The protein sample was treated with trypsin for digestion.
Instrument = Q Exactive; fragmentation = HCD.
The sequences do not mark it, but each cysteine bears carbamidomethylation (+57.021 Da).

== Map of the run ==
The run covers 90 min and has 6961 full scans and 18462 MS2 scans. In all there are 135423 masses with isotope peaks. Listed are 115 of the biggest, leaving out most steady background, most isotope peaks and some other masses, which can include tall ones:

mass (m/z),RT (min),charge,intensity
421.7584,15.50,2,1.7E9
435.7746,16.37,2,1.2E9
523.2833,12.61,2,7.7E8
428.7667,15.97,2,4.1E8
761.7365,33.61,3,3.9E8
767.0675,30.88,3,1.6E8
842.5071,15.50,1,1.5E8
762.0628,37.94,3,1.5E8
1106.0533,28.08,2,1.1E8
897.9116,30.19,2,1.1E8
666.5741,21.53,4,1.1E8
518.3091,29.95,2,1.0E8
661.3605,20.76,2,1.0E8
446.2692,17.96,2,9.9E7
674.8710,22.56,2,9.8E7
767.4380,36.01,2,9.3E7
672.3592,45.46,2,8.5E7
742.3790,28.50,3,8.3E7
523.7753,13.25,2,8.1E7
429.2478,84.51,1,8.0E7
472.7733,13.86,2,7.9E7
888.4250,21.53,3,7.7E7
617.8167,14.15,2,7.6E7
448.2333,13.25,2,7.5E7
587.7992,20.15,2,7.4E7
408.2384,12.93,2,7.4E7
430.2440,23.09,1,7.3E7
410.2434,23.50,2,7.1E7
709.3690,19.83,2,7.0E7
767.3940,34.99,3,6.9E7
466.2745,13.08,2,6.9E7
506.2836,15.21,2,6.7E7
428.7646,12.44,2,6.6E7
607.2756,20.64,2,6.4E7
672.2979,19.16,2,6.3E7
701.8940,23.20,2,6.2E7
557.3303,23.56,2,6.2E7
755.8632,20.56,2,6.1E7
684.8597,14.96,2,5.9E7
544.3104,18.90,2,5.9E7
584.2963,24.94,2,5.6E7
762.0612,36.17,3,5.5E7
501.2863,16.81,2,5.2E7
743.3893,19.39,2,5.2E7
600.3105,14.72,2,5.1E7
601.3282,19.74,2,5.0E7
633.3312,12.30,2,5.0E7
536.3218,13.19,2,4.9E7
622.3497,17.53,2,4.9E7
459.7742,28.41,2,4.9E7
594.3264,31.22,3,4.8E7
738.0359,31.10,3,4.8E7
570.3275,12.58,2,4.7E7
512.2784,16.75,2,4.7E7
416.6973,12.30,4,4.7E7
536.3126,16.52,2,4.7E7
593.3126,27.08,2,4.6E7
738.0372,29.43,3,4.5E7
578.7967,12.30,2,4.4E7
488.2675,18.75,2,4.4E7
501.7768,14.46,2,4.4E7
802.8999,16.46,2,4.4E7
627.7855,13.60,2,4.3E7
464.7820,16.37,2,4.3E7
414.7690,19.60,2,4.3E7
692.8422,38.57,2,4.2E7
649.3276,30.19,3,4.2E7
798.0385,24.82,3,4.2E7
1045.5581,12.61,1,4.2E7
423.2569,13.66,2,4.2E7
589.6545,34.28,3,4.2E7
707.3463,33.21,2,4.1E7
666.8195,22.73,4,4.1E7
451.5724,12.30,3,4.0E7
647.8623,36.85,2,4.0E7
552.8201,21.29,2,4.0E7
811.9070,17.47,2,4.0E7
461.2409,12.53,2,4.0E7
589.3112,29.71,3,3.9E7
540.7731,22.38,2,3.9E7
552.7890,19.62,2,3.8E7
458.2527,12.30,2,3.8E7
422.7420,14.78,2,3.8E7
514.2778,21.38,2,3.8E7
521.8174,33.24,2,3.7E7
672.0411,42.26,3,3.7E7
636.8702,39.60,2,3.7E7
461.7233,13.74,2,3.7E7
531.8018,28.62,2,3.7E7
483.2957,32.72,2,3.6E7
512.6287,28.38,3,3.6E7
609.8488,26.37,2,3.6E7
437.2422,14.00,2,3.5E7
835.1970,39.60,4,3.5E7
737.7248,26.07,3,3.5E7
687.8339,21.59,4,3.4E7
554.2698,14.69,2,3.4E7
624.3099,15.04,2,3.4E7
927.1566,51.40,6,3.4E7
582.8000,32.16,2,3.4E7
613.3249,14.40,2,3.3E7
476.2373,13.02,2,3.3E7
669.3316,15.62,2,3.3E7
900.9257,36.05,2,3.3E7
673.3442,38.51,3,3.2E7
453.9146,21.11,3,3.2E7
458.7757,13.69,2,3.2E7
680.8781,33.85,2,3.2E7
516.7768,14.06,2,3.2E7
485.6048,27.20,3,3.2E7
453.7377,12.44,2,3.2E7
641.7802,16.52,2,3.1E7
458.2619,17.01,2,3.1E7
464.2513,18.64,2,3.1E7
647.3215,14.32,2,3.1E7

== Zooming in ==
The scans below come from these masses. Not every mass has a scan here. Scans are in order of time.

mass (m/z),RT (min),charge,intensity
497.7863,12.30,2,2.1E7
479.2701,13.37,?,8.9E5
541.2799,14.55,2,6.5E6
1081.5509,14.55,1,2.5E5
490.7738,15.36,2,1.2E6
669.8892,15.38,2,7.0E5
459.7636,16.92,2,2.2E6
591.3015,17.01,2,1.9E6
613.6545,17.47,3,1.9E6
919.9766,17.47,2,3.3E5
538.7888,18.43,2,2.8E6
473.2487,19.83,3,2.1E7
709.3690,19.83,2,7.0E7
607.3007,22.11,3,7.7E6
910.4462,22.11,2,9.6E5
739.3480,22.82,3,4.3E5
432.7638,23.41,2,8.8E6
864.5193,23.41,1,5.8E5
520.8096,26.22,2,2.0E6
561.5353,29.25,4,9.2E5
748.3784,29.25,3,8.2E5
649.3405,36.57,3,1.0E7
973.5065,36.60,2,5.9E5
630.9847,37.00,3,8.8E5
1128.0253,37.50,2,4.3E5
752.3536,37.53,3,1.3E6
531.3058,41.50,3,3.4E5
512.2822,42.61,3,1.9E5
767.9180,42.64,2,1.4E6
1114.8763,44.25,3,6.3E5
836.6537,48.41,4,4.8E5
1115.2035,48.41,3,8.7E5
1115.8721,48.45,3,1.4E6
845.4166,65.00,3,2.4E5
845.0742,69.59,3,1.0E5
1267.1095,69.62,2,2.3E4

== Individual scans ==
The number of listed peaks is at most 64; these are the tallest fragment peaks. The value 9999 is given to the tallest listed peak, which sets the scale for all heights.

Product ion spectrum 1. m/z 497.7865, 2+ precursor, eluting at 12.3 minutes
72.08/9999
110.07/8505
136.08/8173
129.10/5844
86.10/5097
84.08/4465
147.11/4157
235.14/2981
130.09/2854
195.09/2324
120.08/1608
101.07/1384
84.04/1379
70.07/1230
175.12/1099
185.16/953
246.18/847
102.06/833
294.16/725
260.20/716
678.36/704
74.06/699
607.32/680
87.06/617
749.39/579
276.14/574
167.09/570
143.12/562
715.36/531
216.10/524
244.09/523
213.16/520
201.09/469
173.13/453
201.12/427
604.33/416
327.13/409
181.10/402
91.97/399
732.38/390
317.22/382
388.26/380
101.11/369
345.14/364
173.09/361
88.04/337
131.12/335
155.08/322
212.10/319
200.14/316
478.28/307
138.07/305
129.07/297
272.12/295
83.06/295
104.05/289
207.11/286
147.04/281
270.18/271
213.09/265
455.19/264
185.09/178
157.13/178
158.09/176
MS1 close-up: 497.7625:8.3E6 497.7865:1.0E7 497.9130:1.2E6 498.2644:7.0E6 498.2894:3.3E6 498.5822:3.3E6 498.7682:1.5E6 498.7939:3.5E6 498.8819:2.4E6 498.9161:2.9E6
Peptide: HGVLAEAAVK
Confidence: high
Other contenders: none
Fragment annotation:
72.08,immonium V
110.07,immonium H
129.10,y_1-H2O
86.10,immonium L/I
84.08,immonium K-NH3
147.11,y_1
130.09,y_1-NH3
195.09,b_2
84.04,immonium E-H2O
185.16,VL-CO internal
246.18,y_2
102.06,immonium E
294.16,b_3
678.36,b_7
607.32,b_6
749.39,b_8
276.14,b_3-H2O
167.09,a_2
213.16,VL internal
201.09,AE internal
317.22,y_3
388.26,y_4
101.11,immonium K
173.09,AE-CO internal
478.28,b_5
272.12,AEA internal
270.18,GVL internal

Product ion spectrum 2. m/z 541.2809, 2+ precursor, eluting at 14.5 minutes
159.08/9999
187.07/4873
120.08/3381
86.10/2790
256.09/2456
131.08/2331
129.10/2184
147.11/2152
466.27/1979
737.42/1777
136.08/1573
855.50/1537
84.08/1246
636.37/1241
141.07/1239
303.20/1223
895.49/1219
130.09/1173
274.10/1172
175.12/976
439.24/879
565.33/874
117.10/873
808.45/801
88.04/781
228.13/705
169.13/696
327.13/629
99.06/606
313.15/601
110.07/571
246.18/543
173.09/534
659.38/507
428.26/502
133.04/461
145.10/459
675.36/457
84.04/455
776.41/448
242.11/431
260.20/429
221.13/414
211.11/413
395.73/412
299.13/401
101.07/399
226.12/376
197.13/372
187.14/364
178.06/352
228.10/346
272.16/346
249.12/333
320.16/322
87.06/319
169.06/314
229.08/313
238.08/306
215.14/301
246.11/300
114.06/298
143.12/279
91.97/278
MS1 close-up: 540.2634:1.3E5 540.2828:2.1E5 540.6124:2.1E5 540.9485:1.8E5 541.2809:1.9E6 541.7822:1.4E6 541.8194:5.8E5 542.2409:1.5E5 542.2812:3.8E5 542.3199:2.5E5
Peptide: DASATAVYGVK
Confidence: high
Other contenders: none
Fragment annotation:
159.08,a_2
187.07,b_2
256.09,b_3-H2O
129.10,y_1-H2O
147.11,y_1
466.27,y_4
737.42,y_7
136.08,immonium Y
84.08,immonium K-NH3
636.37,y_6
303.20,y_3
895.49,y_9
130.09,y_1-NH3
274.10,b_3
439.24,y_9-H2O 2+
565.33,y_5
808.45,y_8
88.04,a_1
327.13,b_4-H2O
246.18,y_2
173.09,AT internal
145.10,AT-CO internal
395.73,y_8-H2O 2+
272.16,TAV internal
320.16,VYG internal
169.06,b_2-H2O
246.11,a_3

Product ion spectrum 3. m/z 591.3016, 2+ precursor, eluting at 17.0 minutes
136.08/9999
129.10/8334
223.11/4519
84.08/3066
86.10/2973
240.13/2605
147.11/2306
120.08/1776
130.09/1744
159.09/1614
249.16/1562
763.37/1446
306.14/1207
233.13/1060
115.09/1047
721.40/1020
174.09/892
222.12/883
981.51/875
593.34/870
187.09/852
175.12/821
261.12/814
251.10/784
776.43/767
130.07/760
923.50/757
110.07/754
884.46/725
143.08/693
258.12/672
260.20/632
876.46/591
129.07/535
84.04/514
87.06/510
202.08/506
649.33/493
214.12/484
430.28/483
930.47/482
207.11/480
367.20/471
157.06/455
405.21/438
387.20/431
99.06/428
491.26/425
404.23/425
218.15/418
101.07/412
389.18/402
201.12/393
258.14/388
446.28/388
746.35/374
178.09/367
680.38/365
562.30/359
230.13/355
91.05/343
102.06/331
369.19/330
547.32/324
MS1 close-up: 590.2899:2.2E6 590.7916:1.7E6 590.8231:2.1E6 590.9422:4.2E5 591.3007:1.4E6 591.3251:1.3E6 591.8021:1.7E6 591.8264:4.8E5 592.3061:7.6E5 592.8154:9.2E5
Peptide: AAYINSGTWAK
Confidence: high
Other contenders: none
Fragment annotation:
136.08,immonium Y
129.10,y_1-H2O
84.08,immonium K-NH3
86.10,immonium L/I
147.11,y_1
130.09,y_1-NH3
159.09,immonium W
763.37,y_7
306.14,b_3
115.09,a_2
143.08,b_2
876.46,y_8
87.06,immonium N
649.33,y_6
387.20,y_3-NH3
404.23,y_3
218.15,y_2
201.12,y_2-NH3
746.35,y_7-NH3
562.30,y_5

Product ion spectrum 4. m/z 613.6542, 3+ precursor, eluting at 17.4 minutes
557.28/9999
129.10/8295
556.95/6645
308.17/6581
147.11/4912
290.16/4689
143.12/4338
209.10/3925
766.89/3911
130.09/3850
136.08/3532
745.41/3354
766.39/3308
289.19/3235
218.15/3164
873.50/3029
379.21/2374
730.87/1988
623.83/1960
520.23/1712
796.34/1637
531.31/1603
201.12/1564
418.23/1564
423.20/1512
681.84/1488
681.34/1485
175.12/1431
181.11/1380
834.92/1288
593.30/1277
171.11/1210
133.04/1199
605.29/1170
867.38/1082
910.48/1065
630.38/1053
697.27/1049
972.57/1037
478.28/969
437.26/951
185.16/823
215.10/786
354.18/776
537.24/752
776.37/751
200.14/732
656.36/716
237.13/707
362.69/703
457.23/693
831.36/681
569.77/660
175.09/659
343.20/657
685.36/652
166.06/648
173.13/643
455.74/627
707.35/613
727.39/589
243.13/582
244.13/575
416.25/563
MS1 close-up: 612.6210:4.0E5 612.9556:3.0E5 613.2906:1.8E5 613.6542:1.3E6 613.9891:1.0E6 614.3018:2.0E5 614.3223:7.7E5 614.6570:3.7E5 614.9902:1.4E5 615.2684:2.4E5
Peptide: AVHAVDNCVKDVIEAAK
Confidence: high
Other contenders: none
Fragment annotation:
557.28,y_15 3+ isotope
129.10,y_1-H2O
556.95,y_15 3+
308.17,b_3
147.11,y_1
290.16,b_3-H2O
143.12,a_2
209.10,HA internal
766.89,y_14 2+ isotope
130.09,y_1-NH3
745.41,y_7
766.39,y_14 2+
289.19,y_3
218.15,y_2
873.50,y_8
379.21,b_4
730.87,y_13 2+
623.83,y_11 2+
531.31,y_5
201.12,y_2-NH3
418.23,y_4
423.20,HAVD internal
681.84,y_12 2+ isotope
681.34,y_12 2+
181.11,HA-CO internal
834.92,y_15 2+
593.30,b_6
171.11,b_2
133.04,immonium C(cam)
605.29,b_11 2+
867.38,b_8
630.38,y_6
972.57,y_9
478.28,b_5
437.26,y_8 2+
215.10,VD internal
354.18,b_7 2+
200.14,y_2-H2O
237.13,VH internal
457.23,DVIE internal
343.20,VKD internal
707.35,b_7
727.39,y_7-H2O
243.13,IE internal
244.13,KD internal

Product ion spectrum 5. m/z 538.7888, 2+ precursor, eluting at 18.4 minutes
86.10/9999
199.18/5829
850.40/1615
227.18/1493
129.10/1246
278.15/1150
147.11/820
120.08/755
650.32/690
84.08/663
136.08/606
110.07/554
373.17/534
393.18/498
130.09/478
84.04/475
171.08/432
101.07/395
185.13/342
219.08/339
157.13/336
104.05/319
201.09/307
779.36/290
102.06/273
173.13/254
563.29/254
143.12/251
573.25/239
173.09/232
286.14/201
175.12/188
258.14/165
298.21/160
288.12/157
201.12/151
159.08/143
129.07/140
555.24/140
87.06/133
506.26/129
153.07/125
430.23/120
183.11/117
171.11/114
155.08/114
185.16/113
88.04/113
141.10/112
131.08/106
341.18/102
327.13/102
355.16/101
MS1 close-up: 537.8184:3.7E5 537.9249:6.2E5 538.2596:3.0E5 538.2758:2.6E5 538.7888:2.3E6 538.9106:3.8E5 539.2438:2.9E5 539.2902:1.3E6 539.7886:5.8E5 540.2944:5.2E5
Peptide: LIAESGLDMK
Confidence: high
Other contenders: none
Fragment annotation:
86.10,immonium L/I
199.18,a_2
850.40,y_8
227.18,b_2
129.10,y_1-H2O
278.15,y_2
147.11,y_1
650.32,y_6
84.08,immonium K-NH3
373.17,SGLD internal
393.18,y_3
130.09,y_1-NH3
84.04,immonium E-H2O
185.13,IA internal
157.13,IA-CO internal
104.05,immonium M
201.09,AE internal
779.36,y_7
102.06,immonium E
563.29,y_5
143.12,GL-CO internal
173.09,AE-CO internal
286.14,GLD internal
258.14,SGL internal
298.21,b_3
288.12,AES internal
506.26,y_4
171.11,GL internal
88.04,immonium D

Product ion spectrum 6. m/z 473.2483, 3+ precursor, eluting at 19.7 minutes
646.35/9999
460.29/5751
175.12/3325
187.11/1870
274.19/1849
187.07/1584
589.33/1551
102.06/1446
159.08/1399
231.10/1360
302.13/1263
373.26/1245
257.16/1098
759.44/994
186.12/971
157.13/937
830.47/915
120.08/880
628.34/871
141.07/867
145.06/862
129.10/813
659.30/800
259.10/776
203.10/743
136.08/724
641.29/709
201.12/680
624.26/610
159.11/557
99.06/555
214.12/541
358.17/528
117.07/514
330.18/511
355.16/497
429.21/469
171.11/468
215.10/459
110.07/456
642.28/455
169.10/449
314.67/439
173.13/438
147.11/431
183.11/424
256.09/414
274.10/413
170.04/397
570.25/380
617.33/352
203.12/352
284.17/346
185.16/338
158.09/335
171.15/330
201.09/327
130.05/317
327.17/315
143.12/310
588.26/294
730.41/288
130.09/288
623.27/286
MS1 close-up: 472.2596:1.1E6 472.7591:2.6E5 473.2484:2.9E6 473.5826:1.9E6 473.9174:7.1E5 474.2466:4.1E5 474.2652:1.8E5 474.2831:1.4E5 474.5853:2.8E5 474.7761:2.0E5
Peptide: GSNVTEAIGESVVR
Confidence: high
Other contenders: none
Fragment annotation:
646.35,y_6
460.29,y_4
175.12,y_1
187.11,SV internal
274.19,y_2
187.07,GE internal
589.33,y_5
102.06,immonium E
159.08,GE-CO internal
231.10,TE internal
302.13,TEA internal
373.26,y_3
257.16,y_2-NH3
759.44,y_7
186.12,NV-CO internal
830.47,y_8
628.34,y_6-H2O
145.06,b_2
659.30,b_7
259.10,b_3
203.10,TE-CO internal
641.29,b_7-H2O
201.12,VT internal
159.11,SV-CO internal
214.12,NV internal
358.17,b_4
117.07,a_2
330.18,a_4
171.11,IG internal
169.10,SV-H2O internal
314.67,y_6-H2O 2+
173.13,VT-CO internal
183.11,VT-H2O internal
256.09,GES-H2O internal
274.10,GES internal
570.25,b_6-H2O
158.09,y_1-NH3
201.09,EA internal
143.12,IG-CO internal
588.26,b_6

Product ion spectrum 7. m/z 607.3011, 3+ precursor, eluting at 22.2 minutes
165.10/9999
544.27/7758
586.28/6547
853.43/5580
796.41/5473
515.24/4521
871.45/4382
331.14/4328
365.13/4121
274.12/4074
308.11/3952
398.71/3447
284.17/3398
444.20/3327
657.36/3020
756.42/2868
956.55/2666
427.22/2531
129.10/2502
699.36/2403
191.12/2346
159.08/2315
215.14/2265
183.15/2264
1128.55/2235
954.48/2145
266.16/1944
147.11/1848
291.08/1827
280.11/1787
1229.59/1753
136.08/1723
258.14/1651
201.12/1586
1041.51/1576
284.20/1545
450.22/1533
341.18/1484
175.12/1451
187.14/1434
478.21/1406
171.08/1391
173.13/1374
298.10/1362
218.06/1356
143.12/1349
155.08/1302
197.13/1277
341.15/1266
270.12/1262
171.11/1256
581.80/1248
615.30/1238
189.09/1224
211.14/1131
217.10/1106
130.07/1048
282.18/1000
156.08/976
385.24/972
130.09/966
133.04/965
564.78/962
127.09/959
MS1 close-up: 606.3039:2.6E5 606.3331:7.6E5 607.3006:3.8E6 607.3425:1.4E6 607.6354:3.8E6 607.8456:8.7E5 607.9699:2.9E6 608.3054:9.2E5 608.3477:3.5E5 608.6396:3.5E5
Peptide: FCGLLTSSTGPLAACHK
Confidence: high
Other contenders: none
Fragment annotation:
586.28,y_5
853.43,y_8
796.41,y_7
515.24,y_4
331.14,CGL internal
365.13,b_3
308.11,b_2
398.71,y_7 2+
284.17,y_2
444.20,y_3
427.22,y_8 2+
129.10,y_1-H2O
699.36,y_6
159.08,TG internal
215.14,LT internal
183.15,PL-CO internal
1128.55,y_11
954.48,y_9
266.16,y_2-H2O
147.11,y_1
280.11,a_2
1229.59,y_12
1041.51,y_10
284.20,GLL internal
450.22,a_4
187.14,LT-CO internal
478.21,b_4
171.08,TS-H2O internal
298.10,CH internal
218.06,CG internal
143.12,GL-CO internal
155.08,GP internal
197.13,LT-H2O internal
171.11,GL internal
615.30,y_12 2+
189.09,TS internal
211.14,PL internal
282.18,PLA internal
385.24,GLLT internal
130.09,y_1-NH3
133.04,immonium C(cam)
564.78,y_11 2+
127.09,GP-CO internal

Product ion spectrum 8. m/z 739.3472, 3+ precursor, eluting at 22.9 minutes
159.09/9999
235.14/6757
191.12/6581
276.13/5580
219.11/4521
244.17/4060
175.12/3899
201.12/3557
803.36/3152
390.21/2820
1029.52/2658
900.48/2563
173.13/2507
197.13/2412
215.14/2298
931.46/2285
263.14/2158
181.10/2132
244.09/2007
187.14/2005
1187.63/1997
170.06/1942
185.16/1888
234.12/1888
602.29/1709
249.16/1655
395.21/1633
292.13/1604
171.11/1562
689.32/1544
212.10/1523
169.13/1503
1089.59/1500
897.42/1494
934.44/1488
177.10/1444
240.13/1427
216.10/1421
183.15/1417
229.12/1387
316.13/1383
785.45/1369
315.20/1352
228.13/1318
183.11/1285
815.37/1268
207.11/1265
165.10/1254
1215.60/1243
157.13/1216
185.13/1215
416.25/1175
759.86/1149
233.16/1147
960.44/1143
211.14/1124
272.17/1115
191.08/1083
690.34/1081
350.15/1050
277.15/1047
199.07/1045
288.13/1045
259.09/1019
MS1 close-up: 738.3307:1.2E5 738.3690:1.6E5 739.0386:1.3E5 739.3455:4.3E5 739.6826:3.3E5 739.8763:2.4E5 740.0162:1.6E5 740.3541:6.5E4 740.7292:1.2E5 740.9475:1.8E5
Peptide: FAGFFQSEEEIKNSPDQSR
Confidence: high
Other contenders: none
Fragment annotation:
191.12,a_2
276.13,b_3
219.11,b_2
175.12,y_1
803.36,y_7
390.21,y_3
931.46,y_8
602.29,y_5
689.32,y_6
897.42,y_15 2+
815.37,y_14-NH3 2+
759.86,y_13 2+

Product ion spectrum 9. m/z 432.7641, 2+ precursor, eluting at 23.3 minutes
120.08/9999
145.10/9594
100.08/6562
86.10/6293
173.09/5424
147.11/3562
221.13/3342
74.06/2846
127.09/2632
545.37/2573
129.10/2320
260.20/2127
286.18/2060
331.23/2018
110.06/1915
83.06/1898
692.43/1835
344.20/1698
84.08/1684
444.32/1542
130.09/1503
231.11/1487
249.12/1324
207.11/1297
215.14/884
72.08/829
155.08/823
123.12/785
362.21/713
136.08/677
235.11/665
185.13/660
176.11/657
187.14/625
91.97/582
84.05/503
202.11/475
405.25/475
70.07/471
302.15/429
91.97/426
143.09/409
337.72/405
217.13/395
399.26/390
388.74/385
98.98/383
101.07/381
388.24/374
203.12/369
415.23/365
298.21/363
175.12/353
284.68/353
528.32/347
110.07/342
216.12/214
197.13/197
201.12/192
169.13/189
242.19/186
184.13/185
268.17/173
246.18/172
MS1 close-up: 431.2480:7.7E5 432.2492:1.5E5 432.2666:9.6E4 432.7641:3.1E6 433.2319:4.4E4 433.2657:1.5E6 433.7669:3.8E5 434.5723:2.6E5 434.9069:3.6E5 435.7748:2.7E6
Peptide: ATFTLALK
Confidence: high
Other contenders: none
Fragment annotation:
120.08,immonium F
145.10,a_2
86.10,immonium L/I
173.09,b_2
147.11,y_1
221.13,TF-CO internal
74.06,immonium T
545.37,y_5
129.10,y_1-H2O
260.20,y_2
286.18,TLA internal
331.23,y_3
692.43,y_6
344.20,FTL-H2O internal
84.08,immonium K-NH3
444.32,y_4
130.09,y_1-NH3
231.11,TF-H2O internal
249.12,TF internal
215.14,TL internal
155.08,b_2-H2O
362.21,FTL internal
185.13,LA internal
187.14,TL-CO internal
302.15,b_3-H2O
337.72,y_6-H2O 2+
399.26,TLAL internal
388.24,y_7-H2O 2+
298.21,LAL internal
197.13,TL-H2O internal
242.19,y_2-H2O
268.17,TLA-H2O internal

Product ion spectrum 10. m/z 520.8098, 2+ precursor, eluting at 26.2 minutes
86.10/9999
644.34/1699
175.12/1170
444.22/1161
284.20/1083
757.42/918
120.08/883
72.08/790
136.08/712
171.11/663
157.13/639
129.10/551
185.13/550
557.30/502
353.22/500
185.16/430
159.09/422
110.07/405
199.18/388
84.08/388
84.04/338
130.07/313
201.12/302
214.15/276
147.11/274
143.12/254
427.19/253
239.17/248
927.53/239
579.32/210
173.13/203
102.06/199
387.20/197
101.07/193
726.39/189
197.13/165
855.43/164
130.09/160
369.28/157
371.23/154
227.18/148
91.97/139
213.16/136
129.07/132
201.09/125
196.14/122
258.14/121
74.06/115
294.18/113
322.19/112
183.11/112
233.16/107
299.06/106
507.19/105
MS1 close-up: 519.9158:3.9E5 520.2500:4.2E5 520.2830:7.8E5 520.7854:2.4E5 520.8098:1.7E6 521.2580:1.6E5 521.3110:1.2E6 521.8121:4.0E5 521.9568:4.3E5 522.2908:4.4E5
Peptide: IGIISIGPDR
Confidence: high
Other contenders: none
Fragment annotation:
86.10,immonium L/I
644.34,y_6
175.12,y_1
444.22,y_4
284.20,b_3
757.42,y_7
171.11,b_2
557.30,y_5
199.18,II-CO internal
201.12,IS internal
143.12,a_2
427.19,y_4-NH3
927.53,y_9
173.13,IS-CO internal
387.20,y_3
371.23,GIIS internal
227.18,II internal
258.14,SIG internal
183.11,IS-H2O internal

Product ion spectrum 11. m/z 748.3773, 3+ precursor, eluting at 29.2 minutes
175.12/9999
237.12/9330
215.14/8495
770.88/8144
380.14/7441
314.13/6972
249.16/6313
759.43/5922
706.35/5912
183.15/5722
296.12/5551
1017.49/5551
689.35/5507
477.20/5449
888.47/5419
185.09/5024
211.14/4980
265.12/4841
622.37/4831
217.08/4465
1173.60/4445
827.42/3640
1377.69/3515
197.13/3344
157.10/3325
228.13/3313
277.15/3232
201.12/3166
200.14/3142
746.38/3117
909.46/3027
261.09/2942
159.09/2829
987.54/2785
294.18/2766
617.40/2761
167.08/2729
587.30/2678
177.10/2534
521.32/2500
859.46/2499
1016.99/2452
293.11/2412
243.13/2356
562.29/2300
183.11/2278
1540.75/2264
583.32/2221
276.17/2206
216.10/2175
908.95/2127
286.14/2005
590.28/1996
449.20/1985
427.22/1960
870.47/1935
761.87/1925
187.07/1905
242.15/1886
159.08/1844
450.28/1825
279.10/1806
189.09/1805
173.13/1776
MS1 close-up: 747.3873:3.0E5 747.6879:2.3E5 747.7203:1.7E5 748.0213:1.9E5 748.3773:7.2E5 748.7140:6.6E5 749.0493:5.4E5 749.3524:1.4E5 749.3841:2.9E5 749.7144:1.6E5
Peptide: LPSEYIYGFGEVEHTAFKR
Confidence: high
Other contenders: none
Fragment annotation:
175.12,y_1
770.88,y_13 2+
380.14,SEY internal
314.13,PSE internal
759.43,y_6
183.15,a_2
296.12,PSE-H2O internal
1017.49,y_17 2+ isotope
689.35,y_12 2+
477.20,PSEY internal
888.47,y_7
211.14,b_2
622.37,y_5
1173.60,y_10
827.42,y_14 2+
1377.69,y_12
909.46,y_15 2+ isotope
987.54,y_8
587.30,y_10 2+
521.32,y_4
1016.99,y_17 2+
562.29,a_5
1540.75,y_13
908.95,y_15 2+
286.14,GEV internal
590.28,b_5
427.22,b_4
870.47,y_7-H2O
761.87,y_13-H2O 2+
450.28,y_3

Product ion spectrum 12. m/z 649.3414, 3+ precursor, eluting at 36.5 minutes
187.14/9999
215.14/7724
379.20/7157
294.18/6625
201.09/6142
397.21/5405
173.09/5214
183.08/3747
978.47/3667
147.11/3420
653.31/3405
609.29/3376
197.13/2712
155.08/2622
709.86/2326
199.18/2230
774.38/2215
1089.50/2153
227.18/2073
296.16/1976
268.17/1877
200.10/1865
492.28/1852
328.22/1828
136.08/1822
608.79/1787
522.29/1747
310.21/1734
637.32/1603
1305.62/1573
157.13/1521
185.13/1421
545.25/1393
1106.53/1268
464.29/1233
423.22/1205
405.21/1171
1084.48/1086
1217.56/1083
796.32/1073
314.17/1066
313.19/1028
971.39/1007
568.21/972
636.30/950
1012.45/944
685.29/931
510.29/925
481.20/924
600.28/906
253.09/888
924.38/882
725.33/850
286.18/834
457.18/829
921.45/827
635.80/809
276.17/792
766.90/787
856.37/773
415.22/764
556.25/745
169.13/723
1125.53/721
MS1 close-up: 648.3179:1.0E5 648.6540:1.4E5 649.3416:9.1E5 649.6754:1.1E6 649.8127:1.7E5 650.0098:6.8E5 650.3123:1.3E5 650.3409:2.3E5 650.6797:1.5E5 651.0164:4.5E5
Peptide: EALTLLAQQGFHDVEFK
Confidence: high
Other contenders: none
Fragment annotation:
187.14,LT-CO internal
215.14,LT internal
294.18,y_2
201.09,b_2
397.21,b_4-H2O
173.09,a_2
183.08,b_2-H2O
978.47,y_8
147.11,y_1
653.31,y_11 2+
609.29,y_10-NH3 2+
197.13,LT-H2O internal
709.86,y_12 2+
199.18,LL-CO internal
774.38,y_6
1089.50,y_9-NH3
227.18,LL internal
296.16,b_3-H2O
200.10,AQ internal
328.22,LTL internal
608.79,y_10-H2O 2+
522.29,y_4
310.21,LTL-H2O internal
637.32,y_5
1305.62,y_11
157.13,AL-CO internal
185.13,AL internal
545.25,y_9-NH3 2+
1106.53,y_9
423.22,y_3
405.21,y_3-H2O
1217.56,y_10-NH3
314.17,b_3
313.19,LAQ internal
510.29,b_5-H2O
481.20,HDVE internal
253.09,HD internal
286.18,a_3
457.18,GFHD internal
921.45,y_7
276.17,y_2-H2O
415.22,b_4

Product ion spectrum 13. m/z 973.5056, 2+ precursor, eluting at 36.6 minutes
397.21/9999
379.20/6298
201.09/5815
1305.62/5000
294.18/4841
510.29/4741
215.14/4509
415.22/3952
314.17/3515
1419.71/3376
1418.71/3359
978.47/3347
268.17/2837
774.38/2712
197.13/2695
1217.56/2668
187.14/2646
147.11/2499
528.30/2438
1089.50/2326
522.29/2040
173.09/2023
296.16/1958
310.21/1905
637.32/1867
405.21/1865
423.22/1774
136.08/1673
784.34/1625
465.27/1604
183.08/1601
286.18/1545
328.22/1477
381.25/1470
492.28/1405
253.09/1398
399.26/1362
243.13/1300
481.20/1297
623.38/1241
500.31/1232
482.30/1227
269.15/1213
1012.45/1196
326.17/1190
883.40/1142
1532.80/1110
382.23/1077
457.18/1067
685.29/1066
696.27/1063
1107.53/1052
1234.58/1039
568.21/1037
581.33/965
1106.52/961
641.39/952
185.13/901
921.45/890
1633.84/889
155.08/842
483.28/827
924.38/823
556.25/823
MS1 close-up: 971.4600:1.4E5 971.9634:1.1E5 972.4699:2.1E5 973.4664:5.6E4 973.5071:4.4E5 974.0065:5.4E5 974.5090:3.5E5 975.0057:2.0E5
Same neutral mass as scan 12, at another charge and at about the same time. The peaks in common include scan 12's y_3, y_4, y_5, y_6, y_7, y_8, y_9 and y_11.
Peptide: EALTLLAQQGFHDVEFK
Confidence: high
Other contenders: none
Fragment annotation:
397.21,b_4-H2O
201.09,b_2
1305.62,y_11
294.18,y_2
510.29,b_5-H2O
215.14,LT internal
415.22,b_4
314.17,b_3
1419.71,y_12 isotope
1418.71,y_12
978.47,y_8
774.38,y_6
197.13,LT-H2O internal
1217.56,y_10-NH3
187.14,LT-CO internal
147.11,y_1
528.30,b_5
1089.50,y_9-NH3
522.29,y_4
173.09,a_2
296.16,b_3-H2O
310.21,LTL-H2O internal
637.32,y_5
405.21,y_3-H2O
423.22,y_3
183.08,b_2-H2O
286.18,a_3
328.22,LTL internal
253.09,HD internal
399.26,ALTL internal
481.20,HDVE internal
623.38,b_6-H2O
500.31,a_5
457.18,GFHD internal
1107.53,y_9 isotope
1234.58,y_10
1106.52,y_9
641.39,b_6
185.13,AL internal
921.45,y_7

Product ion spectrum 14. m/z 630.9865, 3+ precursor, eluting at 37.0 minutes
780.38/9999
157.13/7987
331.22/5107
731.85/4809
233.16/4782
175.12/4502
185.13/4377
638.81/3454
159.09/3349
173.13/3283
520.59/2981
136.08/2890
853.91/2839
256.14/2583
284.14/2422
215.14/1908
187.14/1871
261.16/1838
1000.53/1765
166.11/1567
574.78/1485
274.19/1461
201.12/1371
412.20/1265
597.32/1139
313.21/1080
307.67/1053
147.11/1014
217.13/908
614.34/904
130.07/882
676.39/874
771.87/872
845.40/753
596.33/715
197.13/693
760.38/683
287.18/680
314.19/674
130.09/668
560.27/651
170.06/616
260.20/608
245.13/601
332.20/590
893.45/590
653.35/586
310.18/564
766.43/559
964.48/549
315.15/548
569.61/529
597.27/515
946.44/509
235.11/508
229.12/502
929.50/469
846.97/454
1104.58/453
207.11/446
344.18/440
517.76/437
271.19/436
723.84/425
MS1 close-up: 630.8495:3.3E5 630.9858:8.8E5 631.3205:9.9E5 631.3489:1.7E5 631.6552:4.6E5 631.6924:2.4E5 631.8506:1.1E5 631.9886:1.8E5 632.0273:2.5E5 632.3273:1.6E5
Peptide: AIFPWQNAWYPADRR
Confidence: high
Other contenders: none
Fragment annotation:
780.38,y_12 2+
157.13,a_2
331.22,y_2
731.85,y_11 2+
233.16,IF-CO internal
175.12,y_1
185.13,b_2
638.81,y_10 2+
159.09,immonium W
520.59,y_12 3+
136.08,immonium Y
853.91,y_13 2+
256.14,PW-CO internal
284.14,PW internal
261.16,IF internal
166.11,y_2 2+
574.78,y_9 2+
412.20,PWQ internal
597.32,b_5-H2O
313.21,y_2-H2O
307.67,y_5 2+
217.13,FP-CO internal
614.34,y_5
771.87,y_12-NH3 2+
845.40,y_13-NH3 2+
596.33,y_5-H2O
760.38,y_6-NH3
245.13,FP internal
332.20,b_3
315.15,WQ internal
569.61,y_13 3+
597.27,PWQNA internal
946.44,y_7-NH3
517.76,y_8 2+

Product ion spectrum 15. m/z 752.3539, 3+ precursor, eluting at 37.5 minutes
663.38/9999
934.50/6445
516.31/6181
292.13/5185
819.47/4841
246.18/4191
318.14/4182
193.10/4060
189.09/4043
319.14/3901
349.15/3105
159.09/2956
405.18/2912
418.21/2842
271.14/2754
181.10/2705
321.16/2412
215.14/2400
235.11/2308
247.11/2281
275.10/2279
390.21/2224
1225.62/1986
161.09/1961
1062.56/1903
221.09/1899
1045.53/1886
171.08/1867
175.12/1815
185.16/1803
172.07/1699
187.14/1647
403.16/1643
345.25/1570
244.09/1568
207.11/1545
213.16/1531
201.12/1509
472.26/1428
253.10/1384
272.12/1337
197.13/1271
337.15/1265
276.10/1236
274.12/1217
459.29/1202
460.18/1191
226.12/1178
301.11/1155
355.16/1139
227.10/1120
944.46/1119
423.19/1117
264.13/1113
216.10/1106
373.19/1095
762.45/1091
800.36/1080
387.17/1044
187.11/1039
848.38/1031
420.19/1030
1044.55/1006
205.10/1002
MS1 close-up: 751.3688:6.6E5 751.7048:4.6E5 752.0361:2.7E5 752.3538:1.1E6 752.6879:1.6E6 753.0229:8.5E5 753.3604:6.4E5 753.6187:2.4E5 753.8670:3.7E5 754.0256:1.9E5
Peptide: STFSMGAGYQYQDGVFGNVVK
Confidence: high
Other contenders: none
Fragment annotation:
663.38,y_6
934.50,y_9
516.31,y_5
292.13,YQ internal
819.47,y_8
246.18,y_2
318.14,b_3-H2O
193.10,GY-CO internal
189.09,b_2
319.14,FGN internal
349.15,GYQ internal
405.18,b_4-H2O
418.21,VFGN internal
271.14,GNV internal
235.11,FS internal
1225.62,y_11
161.09,a_2
1062.56,y_10
221.09,GY internal
1045.53,y_10-NH3
171.08,b_2-H2O
172.07,GN internal
345.25,y_3
244.09,QD internal
207.11,FS-CO internal
272.12,DGV internal
276.10,SMG internal
459.29,y_4
301.11,QDG internal
423.19,b_4
264.13,YQ-CO internal
216.10,QD-CO internal
762.45,y_7
420.19,QYQ internal
1044.55,y_10-H2O
205.10,FG internal

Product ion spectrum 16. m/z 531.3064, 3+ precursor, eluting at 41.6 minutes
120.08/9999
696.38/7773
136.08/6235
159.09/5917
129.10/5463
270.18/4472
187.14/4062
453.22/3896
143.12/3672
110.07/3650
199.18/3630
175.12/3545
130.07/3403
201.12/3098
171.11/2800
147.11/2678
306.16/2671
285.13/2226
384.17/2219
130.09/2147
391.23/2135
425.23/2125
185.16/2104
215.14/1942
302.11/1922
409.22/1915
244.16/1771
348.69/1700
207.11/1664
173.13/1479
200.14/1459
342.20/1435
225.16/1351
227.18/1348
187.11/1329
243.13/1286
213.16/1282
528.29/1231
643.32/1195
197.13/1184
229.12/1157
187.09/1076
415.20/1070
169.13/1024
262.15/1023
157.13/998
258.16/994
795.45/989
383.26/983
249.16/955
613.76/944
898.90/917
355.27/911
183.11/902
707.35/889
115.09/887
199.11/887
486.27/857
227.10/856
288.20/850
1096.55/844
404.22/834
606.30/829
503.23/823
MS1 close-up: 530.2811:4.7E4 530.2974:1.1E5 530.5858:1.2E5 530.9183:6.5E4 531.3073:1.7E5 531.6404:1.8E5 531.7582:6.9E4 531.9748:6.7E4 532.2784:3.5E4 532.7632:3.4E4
Peptide: IGVILDWVPAHFPK
Confidence: high
Other contenders: none
Fragment annotation:
120.08,immonium F
696.38,y_6
159.09,immonium W
129.10,y_1-H2O
270.18,b_3
453.22,PAHF internal
143.12,a_2
110.07,immonium H
171.11,b_2
147.11,y_1
306.16,PAH internal
130.09,y_1-NH3
391.23,y_3
244.16,y_2
348.69,y_6 2+
342.20,ILD internal
528.29,y_4
415.20,LDW internal
795.45,y_7
383.26,b_4
355.27,a_4
1096.55,y_9

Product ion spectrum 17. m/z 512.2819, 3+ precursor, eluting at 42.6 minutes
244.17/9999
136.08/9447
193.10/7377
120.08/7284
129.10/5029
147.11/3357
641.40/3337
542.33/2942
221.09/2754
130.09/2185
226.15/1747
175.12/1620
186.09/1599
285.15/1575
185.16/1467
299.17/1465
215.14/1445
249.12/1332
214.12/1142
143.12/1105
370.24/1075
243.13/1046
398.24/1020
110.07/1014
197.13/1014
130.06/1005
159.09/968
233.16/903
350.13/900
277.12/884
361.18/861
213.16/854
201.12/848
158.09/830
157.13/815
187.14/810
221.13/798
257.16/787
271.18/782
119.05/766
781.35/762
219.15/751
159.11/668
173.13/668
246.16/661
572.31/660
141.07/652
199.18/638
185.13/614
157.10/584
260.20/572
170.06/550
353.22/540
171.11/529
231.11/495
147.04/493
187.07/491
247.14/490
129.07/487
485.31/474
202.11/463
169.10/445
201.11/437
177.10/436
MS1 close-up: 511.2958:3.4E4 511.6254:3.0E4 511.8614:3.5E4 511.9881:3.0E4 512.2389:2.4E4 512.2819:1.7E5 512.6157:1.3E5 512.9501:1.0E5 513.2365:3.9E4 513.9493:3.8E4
Peptide: GYEFVNAIVGGAIPK
Confidence: high
Other contenders: none
Fragment annotation:
244.17,y_2
136.08,immonium Y
193.10,a_2
120.08,immonium F
129.10,y_1-H2O
147.11,y_1
641.40,y_7
542.33,y_6
221.09,b_2
130.09,y_1-NH3
226.15,y_2-H2O
186.09,NA internal
285.15,VNA internal
185.16,IV-CO internal
299.17,NAI internal
249.12,EF-CO internal
214.12,VN internal
398.24,VNAI internal
350.13,b_3
277.12,EF internal
361.18,FVN internal
213.16,IV internal
158.09,NA-CO internal
157.13,AI-CO internal
781.35,b_7
219.15,FV-CO internal
185.13,AI internal
157.10,VG internal
247.14,FV internal
129.07,GA internal
485.31,y_5

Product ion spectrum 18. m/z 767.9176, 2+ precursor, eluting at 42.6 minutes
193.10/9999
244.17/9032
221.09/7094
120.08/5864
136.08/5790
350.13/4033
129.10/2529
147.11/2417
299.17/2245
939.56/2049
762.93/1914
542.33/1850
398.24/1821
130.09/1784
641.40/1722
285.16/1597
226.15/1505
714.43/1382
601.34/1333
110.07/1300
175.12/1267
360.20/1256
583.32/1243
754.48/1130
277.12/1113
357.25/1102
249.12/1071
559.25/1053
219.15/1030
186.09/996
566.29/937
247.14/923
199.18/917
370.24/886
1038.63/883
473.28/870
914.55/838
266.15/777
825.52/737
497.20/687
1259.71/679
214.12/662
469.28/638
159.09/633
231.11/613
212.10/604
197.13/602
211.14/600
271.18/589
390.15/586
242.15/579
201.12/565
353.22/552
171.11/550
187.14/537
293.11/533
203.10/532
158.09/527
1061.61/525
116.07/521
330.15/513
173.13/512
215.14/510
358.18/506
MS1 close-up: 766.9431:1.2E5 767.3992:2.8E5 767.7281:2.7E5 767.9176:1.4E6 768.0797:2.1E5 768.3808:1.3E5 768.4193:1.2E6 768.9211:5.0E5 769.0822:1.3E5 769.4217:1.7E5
Same neutral mass as scan 17, in a different charge state and at about the same time. The peaks in common include scan 17's b_2, b_3, y_1, y_2, y_6 and y_7.
Peptide: GYEFVNAIVGGAIPK
Confidence: high
Other contenders: none
Fragment annotation:
193.10,a_2
244.17,y_2
221.09,b_2
120.08,immonium F
136.08,immonium Y
350.13,b_3
129.10,y_1-H2O
147.11,y_1
299.17,NAI internal
939.56,y_10
542.33,y_6
398.24,VNAI internal
130.09,y_1-NH3
641.40,y_7
285.16,VNA internal
226.15,y_2-H2O
754.48,y_8
277.12,EF internal
357.25,y_3
249.12,EF-CO internal
219.15,FV-CO internal
186.09,NA internal
247.14,FV internal
1038.63,y_11
825.52,y_9
497.20,b_4
214.12,VN internal
211.14,IP internal
242.15,GAI internal
293.11,YE internal
158.09,NA-CO internal

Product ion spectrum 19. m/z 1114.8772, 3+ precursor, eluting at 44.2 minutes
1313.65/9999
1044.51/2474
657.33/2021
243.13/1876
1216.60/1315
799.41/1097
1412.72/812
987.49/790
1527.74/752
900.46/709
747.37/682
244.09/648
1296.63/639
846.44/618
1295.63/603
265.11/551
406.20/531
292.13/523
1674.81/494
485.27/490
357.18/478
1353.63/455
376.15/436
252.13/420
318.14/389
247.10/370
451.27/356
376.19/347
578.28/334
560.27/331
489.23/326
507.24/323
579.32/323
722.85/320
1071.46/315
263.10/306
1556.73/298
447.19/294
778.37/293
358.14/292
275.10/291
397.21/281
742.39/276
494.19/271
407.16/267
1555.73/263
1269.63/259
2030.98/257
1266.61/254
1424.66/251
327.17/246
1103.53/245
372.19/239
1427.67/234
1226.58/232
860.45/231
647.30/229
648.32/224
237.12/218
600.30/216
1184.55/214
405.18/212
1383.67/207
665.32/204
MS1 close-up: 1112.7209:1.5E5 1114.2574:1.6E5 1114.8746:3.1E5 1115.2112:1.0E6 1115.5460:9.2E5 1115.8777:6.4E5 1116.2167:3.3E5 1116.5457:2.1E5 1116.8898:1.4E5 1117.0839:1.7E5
Peptide: LEYTASYQDIKDQIFDVPTAGSTGYQYLR
Confidence: high
Other contenders: none
Fragment annotation:
1313.65,y_12
1044.51,y_9
657.33,y_12 2+
243.13,b_2
1216.60,y_11
799.41,y_6
1412.72,y_13
987.49,y_8
1527.74,y_14
900.46,y_7
406.20,b_3
1674.81,y_15
485.27,QDIK internal
357.18,QDI internal
451.27,y_3
376.19,IFD internal
578.28,b_5
560.27,b_5-H2O
489.23,b_4-H2O
507.24,b_4
579.32,y_4
1071.46,b_9
1556.73,b_13 isotope
778.37,b_13 2+
742.39,y_5
494.19,SYQD internal
407.16,YQD internal
1555.73,b_13
2030.98,y_18
327.17,PTAG internal
372.19,KDQ internal
1427.67,b_12
647.30,b_6-H2O
1184.55,b_10
665.32,b_6

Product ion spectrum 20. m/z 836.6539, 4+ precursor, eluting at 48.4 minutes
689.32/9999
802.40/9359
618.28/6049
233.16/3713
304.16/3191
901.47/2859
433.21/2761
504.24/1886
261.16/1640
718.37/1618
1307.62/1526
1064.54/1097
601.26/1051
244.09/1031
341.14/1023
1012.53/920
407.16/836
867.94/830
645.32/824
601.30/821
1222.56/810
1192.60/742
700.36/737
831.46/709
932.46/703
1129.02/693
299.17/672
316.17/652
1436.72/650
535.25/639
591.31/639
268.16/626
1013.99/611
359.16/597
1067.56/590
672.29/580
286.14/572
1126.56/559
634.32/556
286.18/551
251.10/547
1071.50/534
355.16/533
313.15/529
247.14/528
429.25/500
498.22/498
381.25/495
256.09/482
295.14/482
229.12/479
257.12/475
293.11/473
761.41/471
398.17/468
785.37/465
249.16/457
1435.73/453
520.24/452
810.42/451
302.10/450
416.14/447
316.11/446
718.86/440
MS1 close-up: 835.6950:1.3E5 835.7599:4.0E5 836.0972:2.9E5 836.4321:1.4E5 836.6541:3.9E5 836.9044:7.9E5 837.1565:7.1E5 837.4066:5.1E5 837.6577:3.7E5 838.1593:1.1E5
Peptide: FLGDSVVLANADDYEDALKDQYVIANAEER
Confidence: high
Other contenders: none
Fragment annotation:
689.32,y_6
802.40,y_7
618.28,y_5
233.16,a_2
304.16,y_2
901.47,y_8
433.21,b_4
504.24,y_4
261.16,b_2
718.37,b_7
1307.62,y_11
1064.54,y_9
601.26,y_5-NH3
244.09,DQ internal
407.16,DQY internal
867.94,y_15 2+
601.30,b_6-H2O
1192.60,y_10
700.36,b_7-H2O
831.46,b_8
932.46,y_16 2+
1129.02,y_19 2+
299.17,LAN internal
1436.72,y_12 isotope
535.25,KDQY internal
268.16,SVV-H2O internal
1013.99,y_17 2+
359.16,GDSV internal
672.29,y_6-NH3
286.14,LGD internal
286.18,SVV internal
1071.50,y_18 2+
257.12,ANA internal
293.11,YE internal
1435.73,y_12
520.24,b_5
810.42,y_14 2+
302.10,ADD internal
416.14,NADD internal
316.11,EDA internal

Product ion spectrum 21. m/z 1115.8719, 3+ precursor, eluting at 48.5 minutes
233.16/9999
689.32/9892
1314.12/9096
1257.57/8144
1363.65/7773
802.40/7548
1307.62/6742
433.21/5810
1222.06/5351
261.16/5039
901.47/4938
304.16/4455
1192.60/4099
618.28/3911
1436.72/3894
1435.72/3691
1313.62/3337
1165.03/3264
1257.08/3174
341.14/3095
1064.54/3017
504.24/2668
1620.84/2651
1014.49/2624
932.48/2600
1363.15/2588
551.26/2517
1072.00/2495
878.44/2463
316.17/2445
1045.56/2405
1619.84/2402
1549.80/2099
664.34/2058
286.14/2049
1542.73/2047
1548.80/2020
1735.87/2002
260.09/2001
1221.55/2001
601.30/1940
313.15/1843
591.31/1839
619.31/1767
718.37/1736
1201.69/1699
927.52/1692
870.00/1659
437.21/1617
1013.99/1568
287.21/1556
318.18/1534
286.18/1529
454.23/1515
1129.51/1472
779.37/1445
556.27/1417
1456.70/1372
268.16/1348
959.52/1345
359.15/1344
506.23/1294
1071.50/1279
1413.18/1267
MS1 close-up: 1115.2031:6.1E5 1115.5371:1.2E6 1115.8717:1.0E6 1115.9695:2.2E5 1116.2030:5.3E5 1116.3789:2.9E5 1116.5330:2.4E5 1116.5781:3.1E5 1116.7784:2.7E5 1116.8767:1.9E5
Peptide: FLGDSVVLAN(+0.98)ADDYEDALKDQYVIANAEER as its M+1 isotope
Confidence: low
Other contenders: FLGDSVVLANADDYEDALKDQYVIANAEER as its M+2 isotope (low)
Either deamidation, or the instrument picked a heavier isotope.
Fragment annotation (first sequence):
233.16,a_2
689.32,y_6
1314.12,y_23 2+
1257.57,y_22 2+
1363.65,y_24 2+
802.40,y_7
1307.62,y_11
433.21,b_4
1222.06,y_21 2+
261.16,b_2
901.47,y_8
304.16,y_2
1192.60,y_10
618.28,y_5
1436.72,y_12 isotope
1435.72,y_12
1064.54,y_9
504.24,y_4
1620.84,y_14 isotope
1014.49,y_17 2+ isotope
1072.00,y_18 2+ isotope
1619.84,y_14
1549.80,y_13 isotope
286.14,LGD internal
1542.73,y_28 2+
1548.80,y_13
260.09,GDS internal
601.30,b_6-H2O
591.31,a_6
619.31,b_6
718.37,b_7
1013.99,y_17 2+
318.18,b_3
286.18,SVV internal
1456.70,b_27 2+
268.16,SVV-H2O internal
506.23,DQYV internal
1071.50,y_18 2+
1413.18,y_25 2+

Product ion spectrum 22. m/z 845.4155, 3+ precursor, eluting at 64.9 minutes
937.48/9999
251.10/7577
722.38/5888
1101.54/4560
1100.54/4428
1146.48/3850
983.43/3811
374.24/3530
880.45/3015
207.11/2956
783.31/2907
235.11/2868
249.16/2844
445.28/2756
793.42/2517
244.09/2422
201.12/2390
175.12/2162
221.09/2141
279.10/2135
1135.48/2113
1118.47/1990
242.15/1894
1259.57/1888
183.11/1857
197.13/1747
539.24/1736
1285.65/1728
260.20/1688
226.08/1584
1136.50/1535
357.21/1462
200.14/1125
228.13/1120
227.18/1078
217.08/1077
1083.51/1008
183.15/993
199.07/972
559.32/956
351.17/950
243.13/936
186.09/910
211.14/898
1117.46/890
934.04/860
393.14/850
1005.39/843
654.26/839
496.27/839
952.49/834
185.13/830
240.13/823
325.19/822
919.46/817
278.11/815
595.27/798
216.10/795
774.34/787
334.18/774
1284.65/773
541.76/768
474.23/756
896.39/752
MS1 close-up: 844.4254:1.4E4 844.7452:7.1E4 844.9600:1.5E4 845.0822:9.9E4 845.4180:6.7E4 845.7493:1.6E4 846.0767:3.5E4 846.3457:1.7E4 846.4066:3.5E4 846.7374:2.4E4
Peptide: DYNENGLSELLALYGSAYNANIK as its M+2 isotope
Confidence: fairly high
Other contenders: DYNEN(+0.98)GLSELLALYGSAYNANIK as its M+1 isotope (very low)
Either deamidation, or the instrument picked a heavier isotope.
Fragment annotation (first sequence):
937.48,y_9
251.10,a_2
722.38,y_6
1101.54,y_10 isotope
1100.54,y_10
374.24,y_3
880.45,y_8
207.11,AY-CO internal
235.11,AY internal
445.28,y_4
793.42,y_7
244.09,NE internal
201.12,LS internal
221.09,YG internal
279.10,b_2
1135.48,b_10
1118.47,b_10-NH3
183.11,LS-H2O internal
1285.65,y_12 isotope
260.20,y_2
226.08,NE-H2O internal
357.21,y_3-NH3
200.14,NI-CO internal
228.13,NI internal
227.18,LL internal
217.08,SE internal
1083.51,y_10-NH3
199.07,SE-H2O internal
559.32,y_5
243.13,EL internal
186.09,NA internal
393.14,b_3
1005.39,b_9-NH3
185.13,LA internal
919.46,y_9-H2O
278.11,YN internal
216.10,GSA internal
334.18,LYG internal
1284.65,y_12
541.76,y_10-H2O 2+

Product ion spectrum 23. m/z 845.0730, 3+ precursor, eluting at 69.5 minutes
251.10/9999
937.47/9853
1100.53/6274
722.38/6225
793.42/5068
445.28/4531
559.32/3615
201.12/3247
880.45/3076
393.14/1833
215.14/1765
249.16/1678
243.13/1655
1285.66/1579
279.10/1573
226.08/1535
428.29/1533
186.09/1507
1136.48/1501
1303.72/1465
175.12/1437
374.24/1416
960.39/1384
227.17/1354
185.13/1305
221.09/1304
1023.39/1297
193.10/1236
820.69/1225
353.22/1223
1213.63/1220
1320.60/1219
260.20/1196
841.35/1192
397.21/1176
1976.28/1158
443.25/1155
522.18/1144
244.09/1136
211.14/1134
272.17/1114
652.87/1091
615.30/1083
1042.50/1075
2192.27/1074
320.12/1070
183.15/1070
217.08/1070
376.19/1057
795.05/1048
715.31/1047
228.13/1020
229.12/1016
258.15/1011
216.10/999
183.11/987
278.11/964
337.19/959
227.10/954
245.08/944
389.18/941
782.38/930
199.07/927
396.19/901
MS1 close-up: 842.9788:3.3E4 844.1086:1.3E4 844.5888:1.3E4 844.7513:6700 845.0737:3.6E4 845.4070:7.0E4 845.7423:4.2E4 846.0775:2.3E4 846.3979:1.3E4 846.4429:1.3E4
Peptide: DYNEN(+0.98)GLSELLALYGSAYNANIK
Confidence: fairly high
Other contenders: none
Fragment annotation:
251.10,a_2
937.47,y_9
1100.53,y_10
722.38,y_6
793.42,y_7
445.28,y_4
559.32,y_5
201.12,LS internal
880.45,y_8
393.14,b_3
215.14,EL-CO internal
243.13,EL internal
279.10,b_2
226.08,NE-H2O internal
186.09,NA internal
1136.48,b_10
374.24,y_3
227.17,LL internal
185.13,LA internal
221.09,YG internal
1023.39,b_9
193.10,YG-CO internal
1213.63,y_11
1320.60,b_12
260.20,y_2
443.25,LSEL internal
522.18,b_4
244.09,NE internal
217.08,SE internal
228.13,NI internal
258.15,GLS internal
216.10,GSA internal
183.11,LS-H2O internal
278.11,YN internal
245.08,EN(+0.98) internal
199.07,SE-H2O internal

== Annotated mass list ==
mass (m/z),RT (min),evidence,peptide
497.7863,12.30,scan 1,HGVLAEAAVK
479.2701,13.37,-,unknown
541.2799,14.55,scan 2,DASATAVYGVK
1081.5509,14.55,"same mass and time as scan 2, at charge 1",DASATAVYGVK
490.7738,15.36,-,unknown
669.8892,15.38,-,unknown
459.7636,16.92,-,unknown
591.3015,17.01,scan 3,AAYINSGTWAK
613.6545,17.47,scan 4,AVHAVDNCVKDVIEAAK
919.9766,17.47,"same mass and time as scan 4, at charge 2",AVHAVDNCVKDVIEAAK
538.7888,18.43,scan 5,LIAESGLDMK
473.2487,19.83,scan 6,GSNVTEAIGESVVR
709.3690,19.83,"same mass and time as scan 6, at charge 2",GSNVTEAIGESVVR
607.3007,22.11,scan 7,FCGLLTSSTGPLAACHK
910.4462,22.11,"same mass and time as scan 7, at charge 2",FCGLLTSSTGPLAACHK
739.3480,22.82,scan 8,FAGFFQSEEEIKNSPDQSR
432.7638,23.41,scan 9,ATFTLALK
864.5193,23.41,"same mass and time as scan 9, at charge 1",ATFTLALK
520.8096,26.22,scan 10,IGIISIGPDR
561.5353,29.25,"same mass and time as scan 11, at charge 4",LPSEYIYGFGEVEHTAFKR
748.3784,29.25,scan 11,LPSEYIYGFGEVEHTAFKR
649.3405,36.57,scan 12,EALTLLAQQGFHDVEFK
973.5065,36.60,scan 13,EALTLLAQQGFHDVEFK
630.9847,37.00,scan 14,AIFPWQNAWYPADRR
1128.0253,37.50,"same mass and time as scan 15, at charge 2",STFSMGAGYQYQDGVFGNVVK
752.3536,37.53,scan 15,STFSMGAGYQYQDGVFGNVVK
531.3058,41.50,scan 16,IGVILDWVPAHFPK
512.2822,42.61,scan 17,GYEFVNAIVGGAIPK
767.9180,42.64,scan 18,GYEFVNAIVGGAIPK
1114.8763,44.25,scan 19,LEYTASYQDIKDQIFDVPTAGSTGYQYLR
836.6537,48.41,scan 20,FLGDSVVLANADDYEDALKDQYVIANAEER
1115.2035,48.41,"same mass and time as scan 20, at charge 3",FLGDSVVLANADDYEDALKDQYVIANAEER
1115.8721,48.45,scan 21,FLGDSVVLAN(+0.98)ADDYEDALKDQYVIANAEER as its M+1 isotope (uncertain)
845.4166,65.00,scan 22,DYNENGLSELLALYGSAYNANIK as its M+2 isotope
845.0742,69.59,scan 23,DYNEN(+0.98)GLSELLALYGSAYNANIK
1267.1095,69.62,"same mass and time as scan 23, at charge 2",DYNEN(+0.98)GLSELLALYGSAYNANIK